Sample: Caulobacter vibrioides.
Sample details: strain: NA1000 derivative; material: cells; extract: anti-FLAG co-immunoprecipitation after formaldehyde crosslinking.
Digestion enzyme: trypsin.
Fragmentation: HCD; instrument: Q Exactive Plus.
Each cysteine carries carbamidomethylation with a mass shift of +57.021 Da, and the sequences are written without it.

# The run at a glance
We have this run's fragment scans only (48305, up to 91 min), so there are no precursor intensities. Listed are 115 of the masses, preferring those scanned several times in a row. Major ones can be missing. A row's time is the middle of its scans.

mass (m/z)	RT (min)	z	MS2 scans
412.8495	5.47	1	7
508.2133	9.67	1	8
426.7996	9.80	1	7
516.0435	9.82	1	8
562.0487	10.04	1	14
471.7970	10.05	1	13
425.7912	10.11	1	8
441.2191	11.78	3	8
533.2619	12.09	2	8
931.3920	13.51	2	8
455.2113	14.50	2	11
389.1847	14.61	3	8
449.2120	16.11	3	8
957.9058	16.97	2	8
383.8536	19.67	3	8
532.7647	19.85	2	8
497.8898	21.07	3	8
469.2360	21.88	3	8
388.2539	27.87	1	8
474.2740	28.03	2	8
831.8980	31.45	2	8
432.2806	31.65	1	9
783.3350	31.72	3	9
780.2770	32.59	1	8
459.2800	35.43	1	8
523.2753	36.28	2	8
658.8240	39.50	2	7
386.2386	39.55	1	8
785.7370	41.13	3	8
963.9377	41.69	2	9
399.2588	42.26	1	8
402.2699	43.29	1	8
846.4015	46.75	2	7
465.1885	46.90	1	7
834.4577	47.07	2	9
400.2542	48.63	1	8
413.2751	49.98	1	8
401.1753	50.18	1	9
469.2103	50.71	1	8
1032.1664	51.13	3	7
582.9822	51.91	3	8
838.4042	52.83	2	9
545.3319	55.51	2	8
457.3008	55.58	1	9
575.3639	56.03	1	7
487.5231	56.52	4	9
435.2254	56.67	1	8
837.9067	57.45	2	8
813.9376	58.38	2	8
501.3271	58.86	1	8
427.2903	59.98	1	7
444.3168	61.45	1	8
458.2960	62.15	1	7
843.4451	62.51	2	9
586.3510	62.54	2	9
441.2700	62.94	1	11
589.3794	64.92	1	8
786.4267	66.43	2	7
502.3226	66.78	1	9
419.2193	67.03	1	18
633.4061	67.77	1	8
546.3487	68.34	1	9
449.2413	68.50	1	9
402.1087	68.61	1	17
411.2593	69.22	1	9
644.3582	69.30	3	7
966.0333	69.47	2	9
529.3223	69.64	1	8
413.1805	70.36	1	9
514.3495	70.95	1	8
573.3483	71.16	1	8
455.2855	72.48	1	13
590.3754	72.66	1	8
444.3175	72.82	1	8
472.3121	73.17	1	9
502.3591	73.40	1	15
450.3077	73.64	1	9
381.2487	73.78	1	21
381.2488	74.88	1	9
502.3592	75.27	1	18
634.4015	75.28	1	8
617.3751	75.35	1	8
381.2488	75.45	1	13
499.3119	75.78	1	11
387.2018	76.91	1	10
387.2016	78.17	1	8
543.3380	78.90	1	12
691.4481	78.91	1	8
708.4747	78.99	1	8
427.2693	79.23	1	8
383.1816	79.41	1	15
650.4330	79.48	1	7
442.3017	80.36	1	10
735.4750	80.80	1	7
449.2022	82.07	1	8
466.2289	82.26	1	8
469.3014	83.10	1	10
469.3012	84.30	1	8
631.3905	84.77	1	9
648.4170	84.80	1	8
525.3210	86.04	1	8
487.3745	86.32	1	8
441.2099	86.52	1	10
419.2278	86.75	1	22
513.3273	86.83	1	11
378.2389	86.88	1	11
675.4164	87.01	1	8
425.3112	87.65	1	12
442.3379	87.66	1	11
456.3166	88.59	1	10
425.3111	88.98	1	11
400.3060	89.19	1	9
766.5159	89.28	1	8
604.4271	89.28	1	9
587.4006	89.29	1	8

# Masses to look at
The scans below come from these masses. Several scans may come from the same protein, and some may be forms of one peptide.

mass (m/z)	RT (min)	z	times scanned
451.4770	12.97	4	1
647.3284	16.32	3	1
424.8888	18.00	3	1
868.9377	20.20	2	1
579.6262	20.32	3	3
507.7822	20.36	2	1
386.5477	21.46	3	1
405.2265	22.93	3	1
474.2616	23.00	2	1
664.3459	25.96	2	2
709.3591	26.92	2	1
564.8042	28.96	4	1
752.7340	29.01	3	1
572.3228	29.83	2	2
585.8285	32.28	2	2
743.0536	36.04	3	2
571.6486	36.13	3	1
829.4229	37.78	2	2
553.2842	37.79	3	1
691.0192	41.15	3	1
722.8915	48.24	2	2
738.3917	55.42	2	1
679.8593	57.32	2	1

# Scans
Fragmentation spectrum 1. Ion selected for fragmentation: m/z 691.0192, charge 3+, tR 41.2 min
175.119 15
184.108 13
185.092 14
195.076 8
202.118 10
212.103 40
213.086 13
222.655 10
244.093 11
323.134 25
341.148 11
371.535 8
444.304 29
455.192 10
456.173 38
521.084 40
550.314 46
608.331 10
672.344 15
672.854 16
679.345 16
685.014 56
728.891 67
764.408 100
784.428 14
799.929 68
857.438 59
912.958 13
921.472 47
Sequences that fit:
1) QTQDAALEDNALEIDRLR (prob. 99%)
Labelled peaks:
  175.12 y1
  202.12 a2
  212.10 b2-H2O
  213.09 b2-NH3
  222.66 y3++
  244.09 int. QD
  341.15 b3-NH3
  444.30 y3
  455.19 b4-H2O
  456.17 b4-NH3
  550.31 y9++
  672.34 y11++
  685.01 precursor-H2O+++
  728.89 y12++
  764.41 y13++
  784.43 y6-NH3
  799.93 y14++
  857.44 y15++
  912.96 y16-NH3++
  921.47 y16++

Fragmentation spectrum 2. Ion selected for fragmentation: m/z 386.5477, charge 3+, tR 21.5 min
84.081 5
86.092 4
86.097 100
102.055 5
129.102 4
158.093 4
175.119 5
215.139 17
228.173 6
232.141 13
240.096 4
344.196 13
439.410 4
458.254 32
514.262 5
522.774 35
Sequences that fit:
1) IELDRVAEGR (prob. 99%)
Labelled peaks:
  86.10 immonium L/I
  102.06 immonium E
  158.09 y1-NH3
  175.12 y1
  215.14 a2
  232.14 y2
  344.20 y6++
  458.25 y8++
  514.26 y5-NH3
  522.77 y9++

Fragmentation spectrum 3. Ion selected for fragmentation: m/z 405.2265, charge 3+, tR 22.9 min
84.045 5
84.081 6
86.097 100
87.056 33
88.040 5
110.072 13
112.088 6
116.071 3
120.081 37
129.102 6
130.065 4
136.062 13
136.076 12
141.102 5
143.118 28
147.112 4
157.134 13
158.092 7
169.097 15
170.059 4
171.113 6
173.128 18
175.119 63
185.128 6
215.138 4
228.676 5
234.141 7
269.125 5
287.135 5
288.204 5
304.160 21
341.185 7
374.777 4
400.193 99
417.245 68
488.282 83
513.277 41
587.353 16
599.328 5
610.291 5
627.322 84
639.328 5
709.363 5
Sequences that fit:
1) RAGDLNVALER (prob. 99%)
Labelled peaks:
  84.05 immonium E-H2O
  86.10 immonium L/I
  87.06 immonium N
  88.04 immonium D
  112.09 immonium R-NH3
  143.12 int. VA-CO
  157.13 int. AL-CO
  158.09 y1-NH3
  171.11 int. VA
  175.12 y1
  185.13 int. AL
  287.14 y2-NH3
  304.16 y2
  400.19 b4
  417.25 y3
  488.28 y4
  513.28 b5
  587.35 y5
  599.33 a6
  610.29 b6-NH3
  627.32 b6
  709.36 b7-NH3

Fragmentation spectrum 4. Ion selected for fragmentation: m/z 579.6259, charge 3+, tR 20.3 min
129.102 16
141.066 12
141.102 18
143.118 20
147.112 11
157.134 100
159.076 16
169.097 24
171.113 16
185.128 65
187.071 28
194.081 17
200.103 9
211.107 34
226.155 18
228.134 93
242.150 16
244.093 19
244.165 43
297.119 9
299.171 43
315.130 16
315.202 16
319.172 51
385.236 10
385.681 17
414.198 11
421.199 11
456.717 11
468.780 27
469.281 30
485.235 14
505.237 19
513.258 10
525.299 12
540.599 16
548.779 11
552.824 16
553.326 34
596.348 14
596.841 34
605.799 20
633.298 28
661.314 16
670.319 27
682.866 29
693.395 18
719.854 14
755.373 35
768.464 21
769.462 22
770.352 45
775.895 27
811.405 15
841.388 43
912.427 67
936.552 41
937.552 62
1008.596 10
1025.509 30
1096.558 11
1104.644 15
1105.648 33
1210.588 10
Sequences that fit:
1) VQAVENALAAHQADSGR (prob. 99%)
Labelled peaks:
  211.11 b2-NH3
  228.13 b2
  297.12 int. ENA-H2O
  299.17 b3
  315.13 int. ENA
  319.17 y3
  385.68 y7++
  414.20 int. AVEN
  421.20 y8++
  456.72 y9++
  505.24 y5
  513.26 y10++
  548.78 y11++
  605.80 y12++
  633.30 y6
  661.31 y13-H2O++
  670.32 y13++
  719.85 y14++
  755.37 y15++
  770.35 y7
  841.39 y8
  912.43 y9
  1025.51 y10
  1096.56 y11
  1210.59 y12
Apparently also in the isolation window: LAGEGDSPAPAPKVEAPK [z=3] - y1 147.11, b2 185.13, b3 242.15, y2 244.17, y3 315.20, y7 768.46, y9 936.55, y11 1104.64

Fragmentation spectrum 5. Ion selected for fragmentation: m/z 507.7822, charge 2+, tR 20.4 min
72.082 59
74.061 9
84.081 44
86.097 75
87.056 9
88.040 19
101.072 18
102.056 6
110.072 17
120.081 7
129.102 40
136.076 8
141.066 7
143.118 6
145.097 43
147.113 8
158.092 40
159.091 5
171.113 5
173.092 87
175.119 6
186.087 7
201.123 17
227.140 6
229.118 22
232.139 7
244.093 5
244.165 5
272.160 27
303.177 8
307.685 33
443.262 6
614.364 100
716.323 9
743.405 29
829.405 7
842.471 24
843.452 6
Sequences that fit:
1) TAVEPTLAGR (prob. 99%)
Labelled peaks:
  72.08 immonium V
  74.06 a1
  86.10 immonium L/I
  102.06 immonium E
  143.12 int. AV-CO
  145.10 a2
  158.09 y1-NH3
  171.11 int. AV
  173.09 b2
  175.12 y1
  201.12 int. VE-CO
  229.12 int. VE
  232.14 y2
  244.17 a3
  272.16 b3
  303.18 y3
  307.69 y6++
  614.36 y6
  743.41 y7
  842.47 y8

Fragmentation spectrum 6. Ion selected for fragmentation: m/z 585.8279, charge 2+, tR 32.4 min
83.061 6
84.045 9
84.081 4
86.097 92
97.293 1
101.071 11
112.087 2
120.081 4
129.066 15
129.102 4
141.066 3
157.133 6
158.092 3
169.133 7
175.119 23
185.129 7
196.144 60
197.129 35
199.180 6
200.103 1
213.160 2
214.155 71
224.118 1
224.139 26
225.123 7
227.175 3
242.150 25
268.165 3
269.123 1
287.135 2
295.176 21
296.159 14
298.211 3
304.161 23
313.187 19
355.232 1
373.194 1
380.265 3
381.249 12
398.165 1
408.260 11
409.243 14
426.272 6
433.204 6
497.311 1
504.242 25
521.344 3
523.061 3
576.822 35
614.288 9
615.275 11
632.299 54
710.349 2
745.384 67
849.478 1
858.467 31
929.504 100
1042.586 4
Sequences that fit:
1) QIALIQAEER (prob. 99%)
Labelled peaks:
  84.05 immonium E-H2O
  86.10 immonium L/I
  101.07 a1
  112.09 immonium R-NH3
  157.13 int. IA-CO
  158.09 y1-NH3
  175.12 y1
  185.13 int. IA
  199.18 int. LI-CO
  200.10 int. QA
  214.16 a2
  224.14 b2-H2O
  225.12 b2-NH3
  227.18 int. LI
  242.15 b2
  287.14 y2-NH3
  295.18 b3-H2O
  296.16 b3-NH3
  298.21 int. IAL
  304.16 y2
  313.19 b3
  355.23 int. LIQ
  373.19 y6++
  408.26 b4-H2O
  409.24 b4-NH3
  426.27 b4
  433.20 y3
  504.24 y4
  521.34 b5-H2O
  576.82 precursor-H2O++
  614.29 y5-H2O
  615.28 y5-NH3
  632.30 y5
  745.38 y6
  849.48 b8-H2O
  858.47 y7
  929.50 y8
  1042.59 y9

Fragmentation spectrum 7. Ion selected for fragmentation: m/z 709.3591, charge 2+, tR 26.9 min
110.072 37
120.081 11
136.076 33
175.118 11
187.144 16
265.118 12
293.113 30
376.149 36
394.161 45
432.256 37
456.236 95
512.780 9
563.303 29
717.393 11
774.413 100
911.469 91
Sequences that fit:
1) YETIHGGLDSIGR (prob. 99%)
Labelled peaks:
  110.07 immonium H
  136.08 immonium Y
  175.12 y1
  265.12 a2
  293.11 b2
  376.15 b3-H2O
  394.16 b3
  432.26 y4
  456.24 y9++
  512.78 y10++
  563.30 y11++
  717.39 y7
  774.41 y8
  911.47 y9

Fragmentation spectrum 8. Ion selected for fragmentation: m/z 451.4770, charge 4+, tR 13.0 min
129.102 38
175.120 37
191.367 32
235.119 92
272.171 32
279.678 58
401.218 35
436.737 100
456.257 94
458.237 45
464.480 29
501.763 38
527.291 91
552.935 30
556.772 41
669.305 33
Sequences that fit:
1) ARLDAM[Oxidation]QEAQDQVRR (prob. 90%)
Labelled peaks:
  175.12 y1
  279.68 y4++
  401.22 y6++
  436.74 y7++
  456.26 b4
  527.29 b5
  556.77 b10-H2O++

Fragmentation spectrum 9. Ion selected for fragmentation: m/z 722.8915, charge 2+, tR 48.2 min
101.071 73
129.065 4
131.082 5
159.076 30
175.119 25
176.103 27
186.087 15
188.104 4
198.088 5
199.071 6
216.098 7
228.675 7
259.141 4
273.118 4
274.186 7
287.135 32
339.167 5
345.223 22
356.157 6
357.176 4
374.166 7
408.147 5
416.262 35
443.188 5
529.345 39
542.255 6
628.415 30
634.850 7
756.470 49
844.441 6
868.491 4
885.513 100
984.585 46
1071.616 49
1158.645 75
Sequences that fit:
1) TGQSSVEQVLAAVR (prob. 99%)
Labelled peaks:
  101.07 immonium Q
  131.08 a2
  159.08 b2
  175.12 y1
  186.09 int. GQ
  188.10 int. QS-CO
  198.09 int. QS-H2O
  216.10 int. QS
  259.14 a3
  273.12 int. GQS
  274.19 y2
  287.14 b3
  339.17 int. VEQ-H2O
  345.22 y3
  356.16 b4-H2O
  357.18 int. VEQ
  374.17 b4
  416.26 y4
  443.19 b5-H2O
  529.35 y5
  542.26 b6-H2O
  628.42 y6
  634.85 y12-H2O++
  756.47 y7
  868.49 y8-NH3
  885.51 y8
  984.59 y9
  1071.62 y10
  1158.65 y11

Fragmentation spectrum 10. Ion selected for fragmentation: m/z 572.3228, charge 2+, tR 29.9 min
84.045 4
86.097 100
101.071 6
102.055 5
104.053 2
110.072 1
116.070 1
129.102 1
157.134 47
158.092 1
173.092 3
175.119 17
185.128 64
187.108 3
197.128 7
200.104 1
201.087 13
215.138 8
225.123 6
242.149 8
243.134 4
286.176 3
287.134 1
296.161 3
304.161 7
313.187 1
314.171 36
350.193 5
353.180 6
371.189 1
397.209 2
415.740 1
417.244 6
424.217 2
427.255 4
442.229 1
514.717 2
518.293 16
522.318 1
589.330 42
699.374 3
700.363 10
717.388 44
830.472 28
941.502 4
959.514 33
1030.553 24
Sequences that fit:
1) IAELQATIER (prob. 99%)
Labelled peaks:
  84.05 immonium E-H2O
  86.10 immonium L/I
  101.07 immonium Q
  102.06 immonium E
  157.13 a2
  158.09 y1-NH3
  173.09 int. AT
  175.12 y1
  185.13 b2
  197.13 int. TI-H2O
  200.10 int. QA
  201.09 int. AE
  215.14 int. TI
  225.12 int. EL-H2O
  242.15 int. LQ
  243.13 int. EL
  286.18 a3
  287.13 y2-NH3
  296.16 b3-H2O
  304.16 y2
  313.19 int. LQA
  314.17 b3
  350.19 y6-H2O++
  353.18 int. ELQ-H2O
  371.19 int. ELQ
  415.74 y7++
  417.24 y3
  427.26 b4
  442.23 int. AELQ
  518.29 y4
  589.33 y5
  699.37 y6-H2O
  700.36 y6-NH3
  717.39 y6
  830.47 y7
  941.50 y8-H2O
  959.51 y8
  1030.55 y9

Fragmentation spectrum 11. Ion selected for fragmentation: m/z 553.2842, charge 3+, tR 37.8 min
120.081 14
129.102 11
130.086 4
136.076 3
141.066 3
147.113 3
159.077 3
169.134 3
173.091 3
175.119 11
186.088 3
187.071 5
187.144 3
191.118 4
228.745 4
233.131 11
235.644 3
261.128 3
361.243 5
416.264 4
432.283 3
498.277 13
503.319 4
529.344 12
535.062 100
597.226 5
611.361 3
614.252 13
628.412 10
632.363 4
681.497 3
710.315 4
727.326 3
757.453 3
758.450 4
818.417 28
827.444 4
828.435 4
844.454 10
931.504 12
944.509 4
Sequences that fit:
1) ANQDNALLGEEAATLK (prob. 99%)
Labelled peaks:
  129.10 y1-H2O
  130.09 y1-NH3
  147.11 y1
  186.09 b2
  361.24 y3
  432.28 y4
  503.32 y5
  597.23 b6-NH3
  614.25 b6
  632.36 y6
  710.32 b7-NH3
  727.33 b7
  818.42 y8
  931.50 y9
Apparently also in the isolation window: RVNQLTDAEVLQIR [z=3] - y1 175.12, y3 416.26, b4 498.28, y4 529.34, b5 611.36, y5 628.41, y6 757.45

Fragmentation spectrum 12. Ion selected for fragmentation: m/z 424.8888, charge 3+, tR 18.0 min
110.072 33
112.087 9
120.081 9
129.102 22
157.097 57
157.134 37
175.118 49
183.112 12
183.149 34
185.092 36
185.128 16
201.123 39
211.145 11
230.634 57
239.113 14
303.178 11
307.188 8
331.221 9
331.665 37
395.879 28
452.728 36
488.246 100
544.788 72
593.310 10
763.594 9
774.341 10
Sequences that fit:
1) SPLAIESDERR (prob. 99%)
Labelled peaks:
  112.09 immonium R-NH3
  157.10 a2
  157.13 int. LA-CO
  175.12 y1
  183.15 int. PL-CO
  185.09 b2
  185.13 int. LA
  211.15 int. PL
  230.63 y3++
  331.22 y2
  331.67 y5++
  395.88 y10+++
  452.73 y7++
  488.25 y8++
  544.79 y9++
  593.31 y10++
  774.34 y6-NH3

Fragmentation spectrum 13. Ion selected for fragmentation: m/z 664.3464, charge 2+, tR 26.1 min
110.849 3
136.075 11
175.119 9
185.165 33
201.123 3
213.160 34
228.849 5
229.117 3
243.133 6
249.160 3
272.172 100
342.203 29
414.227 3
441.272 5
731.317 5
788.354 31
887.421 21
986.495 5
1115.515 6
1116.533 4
Sequences that fit:
1) VLEVVGTENDPR (prob. 99%)
Labelled peaks:
  175.12 y1
  185.17 a2
  201.12 int. EV-CO
  213.16 b2
  229.12 int. EV
  243.13 int. LE
  272.17 y2
  342.20 b3
  441.27 b4
  788.35 y7
  887.42 y8
  986.50 y9

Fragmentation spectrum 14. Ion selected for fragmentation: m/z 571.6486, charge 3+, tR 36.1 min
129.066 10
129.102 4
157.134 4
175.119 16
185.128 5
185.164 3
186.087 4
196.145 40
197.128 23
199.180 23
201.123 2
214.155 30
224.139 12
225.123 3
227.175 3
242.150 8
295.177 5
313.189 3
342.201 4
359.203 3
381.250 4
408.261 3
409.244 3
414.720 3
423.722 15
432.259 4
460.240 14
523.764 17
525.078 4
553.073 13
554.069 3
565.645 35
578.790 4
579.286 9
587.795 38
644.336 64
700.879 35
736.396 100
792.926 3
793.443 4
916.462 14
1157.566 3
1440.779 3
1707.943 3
Against scan 6, this peptide measures about 542.28 Da heavier. Shared peaks include that scan's b2, b3 and y1. Shifted by that mass, divided by the ion's charge: scan 6's y6++ to 644.34 (y11++ here).
Sequences that fit:
1) QIALIQAEEREVSAR (prob. 99%)
Labelled peaks:
  157.13 int. IA-CO
  175.12 y1
  185.13 int. IA
  199.18 int. LI-CO
  214.16 a2
  224.14 b2-H2O
  225.12 b2-NH3
  227.18 int. LI
  242.15 b2
  295.18 b3-H2O
  313.19 b3
  359.20 y6++
  408.26 b4-H2O
  409.24 b4-NH3
  414.72 y7-H2O++
  423.72 y7++
  432.26 y4
  523.76 y9++
  565.65 precursor-H2O+++
  578.79 y10-H2O++
  579.29 y10-NH3++
  587.80 y10++
  644.34 y11++
  700.88 y12++
  736.40 y13++
  1157.57 y10-NH3

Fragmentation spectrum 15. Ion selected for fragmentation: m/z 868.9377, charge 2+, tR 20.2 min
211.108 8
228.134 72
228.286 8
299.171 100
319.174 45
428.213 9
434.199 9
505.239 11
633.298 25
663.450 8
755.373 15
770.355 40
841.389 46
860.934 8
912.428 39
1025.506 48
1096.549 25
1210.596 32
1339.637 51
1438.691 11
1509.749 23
The same neutral mass as scan 4, at another charge and at about the same time. Shared peaks include that scan's y6, y7, y8, y9, y10, y11, y12 and y15++.
Sequences that fit:
1) VQAVENALAAHQADSGR (prob. 99%)
Labelled peaks:
  211.11 b2-NH3
  228.13 b2
  299.17 b3
  319.17 y3
  428.21 int. QAVE
  434.20 y4
  505.24 y5
  633.30 y6
  755.37 y15++
  770.36 y7
  841.39 y8
  912.43 y9
  1025.51 y10
  1096.55 y11
  1210.60 y12
  1339.64 y13
  1438.69 y14
  1509.75 y15

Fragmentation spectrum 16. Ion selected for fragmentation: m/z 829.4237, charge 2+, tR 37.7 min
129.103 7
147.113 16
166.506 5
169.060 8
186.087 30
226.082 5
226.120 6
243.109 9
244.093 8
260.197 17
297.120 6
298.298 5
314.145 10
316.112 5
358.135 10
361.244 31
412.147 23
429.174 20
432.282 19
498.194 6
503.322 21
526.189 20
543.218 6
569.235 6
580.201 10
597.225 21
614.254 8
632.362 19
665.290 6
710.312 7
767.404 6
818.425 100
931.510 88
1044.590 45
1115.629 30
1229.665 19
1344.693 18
The same neutral mass as scan 11, at another charge and at about the same time. Shared peaks include that scan's b6, y1, y3, y4, y5, y6, y8 and y9.
Sequences that fit:
1) ANQDNALLGEEAATLK (prob. 99%)
Labelled peaks:
  129.10 y1-H2O
  147.11 y1
  169.06 b2-NH3
  186.09 b2
  243.11 int. NQ
  244.09 int. QD
  260.20 y2
  297.12 b3-NH3
  314.15 b3
  316.11 int. GEE
  358.14 int. NQD
  361.24 y3
  412.15 b4-NH3
  429.17 b4
  432.28 y4
  503.32 y5
  526.19 b5-NH3
  543.22 b5
  597.23 b6-NH3
  614.25 b6
  632.36 y6
  710.31 b7-NH3
  818.43 y8
  931.51 y9
  1044.59 y10
  1115.63 y11
  1229.67 y12
  1344.69 y13

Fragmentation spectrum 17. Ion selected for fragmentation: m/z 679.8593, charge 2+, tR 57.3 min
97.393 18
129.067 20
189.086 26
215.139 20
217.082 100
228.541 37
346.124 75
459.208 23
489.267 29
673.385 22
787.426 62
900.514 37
Sequences that fit:
1) TDELLNALGLGDK (prob. 99%)
Labelled peaks:
  189.09 a2
  217.08 b2
  346.12 b3
  459.21 b4
  489.27 y5
  673.39 y7
  787.43 y8
  900.51 y9

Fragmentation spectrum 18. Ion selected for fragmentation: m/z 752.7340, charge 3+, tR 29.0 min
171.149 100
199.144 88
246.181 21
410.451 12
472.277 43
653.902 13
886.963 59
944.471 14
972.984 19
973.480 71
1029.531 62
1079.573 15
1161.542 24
Sequences that fit:
1) VVIGDGPQREELAEKYPEVK (prob. 90%)
Labelled peaks:
  171.15 a2
  199.14 b2
  246.18 y2
  472.28 y4
  886.96 y15++
  944.47 y16++
  972.98 y17++
  1029.53 y18++

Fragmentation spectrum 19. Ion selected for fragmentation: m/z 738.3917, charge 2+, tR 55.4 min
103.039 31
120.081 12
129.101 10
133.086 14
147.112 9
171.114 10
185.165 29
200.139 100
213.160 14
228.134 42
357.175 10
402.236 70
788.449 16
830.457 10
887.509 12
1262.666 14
Sequences that fit:
1) NIEAFASLDLPGTK (prob. 90%)
Labelled peaks:
  120.08 immonium F
  129.10 y1-H2O
  147.11 y1
  200.14 a2
  228.13 b2
  357.18 b3
  402.24 y4
  830.46 y8

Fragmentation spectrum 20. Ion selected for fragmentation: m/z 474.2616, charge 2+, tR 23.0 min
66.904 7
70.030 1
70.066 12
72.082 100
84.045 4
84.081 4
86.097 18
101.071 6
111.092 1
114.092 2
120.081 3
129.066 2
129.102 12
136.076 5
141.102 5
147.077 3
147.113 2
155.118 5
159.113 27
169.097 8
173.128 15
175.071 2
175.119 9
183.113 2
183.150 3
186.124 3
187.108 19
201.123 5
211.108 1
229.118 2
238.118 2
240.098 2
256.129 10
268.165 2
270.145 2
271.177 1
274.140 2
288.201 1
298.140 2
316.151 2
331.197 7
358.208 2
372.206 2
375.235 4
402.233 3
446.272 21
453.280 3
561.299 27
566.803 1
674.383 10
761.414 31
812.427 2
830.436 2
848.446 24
Sequences that fit:
1) VSSLDASLR (prob. 99%)
Labelled peaks:
  72.08 immonium V
  86.10 immonium L/I
  147.08 int. SS-CO
  159.11 a2
  169.10 b2-H2O
  173.13 int. SL-CO
  175.07 int. SS
  175.12 y1
  183.11 int. SL-H2O
  187.11 b2
  201.12 int. SL
  229.12 int. LD
  256.13 b3-H2O
  271.18 y2-NH3
  274.14 b3
  288.20 y2
  298.14 int. SLD-H2O
  316.15 int. SLD
  358.21 y3-NH3
  372.21 y7-H2O++
  375.24 y3
  446.27 y4
  561.30 y5
  674.38 y6
  761.41 y7
  830.44 y8-H2O
  848.45 y8

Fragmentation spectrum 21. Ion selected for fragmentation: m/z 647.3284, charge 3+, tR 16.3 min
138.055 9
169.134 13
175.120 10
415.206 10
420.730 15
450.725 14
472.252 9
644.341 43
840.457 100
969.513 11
Sequences that fit:
1) TTKTPADNAAEPVATPAER (prob. 90%)
Labelled peaks:
  175.12 y1
  415.21 b8++
  420.73 y8++
  450.73 b9++
  472.25 y4
  644.34 y6
  840.46 y8
  969.51 y9

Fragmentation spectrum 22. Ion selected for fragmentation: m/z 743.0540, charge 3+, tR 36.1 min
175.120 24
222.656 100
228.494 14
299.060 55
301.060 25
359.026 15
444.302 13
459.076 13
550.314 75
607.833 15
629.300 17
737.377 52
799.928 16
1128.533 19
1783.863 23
Compared with scan 1, the neutral mass is about 156.10 Da heavier. Shared peaks include that scan's y1, y3, y3++, y9++ and y14++.
Sequences that fit:
1) RQTQDAALEDNALEIDRLR (prob. 90%)
Labelled peaks:
  175.12 y1
  222.66 y3++
  444.30 y3
  550.31 y9++
  607.83 y10++
  629.30 b5
  737.38 precursor-NH3+++
  799.93 y14++
  1128.53 b10
  1783.86 b16

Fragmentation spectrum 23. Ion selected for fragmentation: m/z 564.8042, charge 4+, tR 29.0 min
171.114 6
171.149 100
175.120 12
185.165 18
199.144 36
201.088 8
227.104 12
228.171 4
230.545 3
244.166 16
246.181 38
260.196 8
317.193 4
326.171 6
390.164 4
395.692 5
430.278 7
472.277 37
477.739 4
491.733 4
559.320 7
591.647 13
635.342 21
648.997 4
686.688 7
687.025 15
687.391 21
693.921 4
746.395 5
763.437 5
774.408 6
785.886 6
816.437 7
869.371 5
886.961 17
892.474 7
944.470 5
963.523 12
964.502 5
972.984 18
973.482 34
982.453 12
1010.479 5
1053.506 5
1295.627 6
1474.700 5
The same neutral mass as scan 18, at another charge and at about the same time. Recurring here: that scan's b2, y2, y4, y15++, y16++ and y17++.
Sequences that fit:
1) VVIGDGPQREELAEKYPEVK (prob. 99%)
Labelled peaks:
  171.11 int. IG
  171.15 a2
  199.14 b2
  201.09 int. AE
  227.10 int. PE
  228.17 y2-H2O
  246.18 y2
  326.17 int. PEV
  390.16 int. YPE
  472.28 y4
  591.65 y15+++
  635.34 y5
  649.00 y17+++
  686.69 y18+++
  687.03 y18+++ isotope
  746.40 y6-NH3
  763.44 y6
  886.96 y15++
  892.47 y7
  944.47 y16++
  963.52 y8
  972.98 y17++
  973.48 y17++ isotope

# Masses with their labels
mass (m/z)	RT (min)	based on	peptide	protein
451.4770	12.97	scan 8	ARLDAM[Oxidation]QEAQDQVRR	creS
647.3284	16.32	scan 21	TTKTPADNAAEPVATPAER	argJ
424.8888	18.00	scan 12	SPLAIESDERR	rnr
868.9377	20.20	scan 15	VQAVENALAAHQADSGR	creS
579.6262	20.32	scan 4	VQAVENALAAHQADSGR	creS
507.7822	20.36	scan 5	TAVEPTLAGR	rnr
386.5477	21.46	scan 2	IELDRVAEGR	rimP
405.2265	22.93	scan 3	RAGDLNVALER	creS
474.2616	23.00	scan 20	VSSLDASLR	creS
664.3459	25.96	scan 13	VLEVVGTENDPR	rnr
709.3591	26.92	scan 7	YETIHGGLDSIGR	creS
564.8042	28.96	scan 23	VVIGDGPQREELAEKYPEVK	GT1-family glycosyltransferase (A0A0H3CEZ7)
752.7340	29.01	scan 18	VVIGDGPQREELAEKYPEVK	GT1-family glycosyltransferase (A0A0H3CEZ7)
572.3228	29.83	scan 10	IAELQATIER	creS
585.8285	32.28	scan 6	QIALIQAEER	creS
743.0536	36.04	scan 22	RQTQDAALEDNALEIDRLR	creS
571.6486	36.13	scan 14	QIALIQAEEREVSAR	creS
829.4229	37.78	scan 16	ANQDNALLGEEAATLK	creS
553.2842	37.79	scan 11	ANQDNALLGEEAATLK	creS
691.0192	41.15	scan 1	QTQDAALEDNALEIDRLR	creS
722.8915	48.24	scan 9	TGQSSVEQVLAAVR	ABC transporter ATP-binding protein (A0A0H3C4N4)
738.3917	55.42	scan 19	NIEAFASLDLPGTK	GT1-family glycosyltransferase (A0A0H3CEZ7)
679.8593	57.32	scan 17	TDELLNALGLGDK	ABC transporter ATP-binding protein (A0A0H3C4N4)

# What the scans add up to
- Scans 1, 3, 4, 6, 7, 8, 10, 11, 14, 15, 16, 20 and 22: 11 peptides of Intermediate filament-like cell shape determinant creS (creS, A0A0H3CD98). These scans cover residues 42-54, 100-114, 129-147, 157-165, 202-217, 248-264, 321-331, 390-404 and 410-419 of its 457 residues.
- Scans 5, 12 and 13: 3 peptides of Ribonuclease R (rnr, A0A0H3CAS2). These scans cover residues 216-227, 253-262 and 430-440 of its 760 residues.
- Scans 9 and 17: 2 peptides of ABC transporter ATP-binding protein (CCNA_00188, A0A0H3C4N4). These scans cover residues 123-135 and 271-284 of its 320 residues.
- Scans 18, 19 and 23: 2 peptides of GT1-family glycosyltransferase (CCNA_03455, A0A0H3CEZ7). These scans cover residues 197-230 of its 363 residues.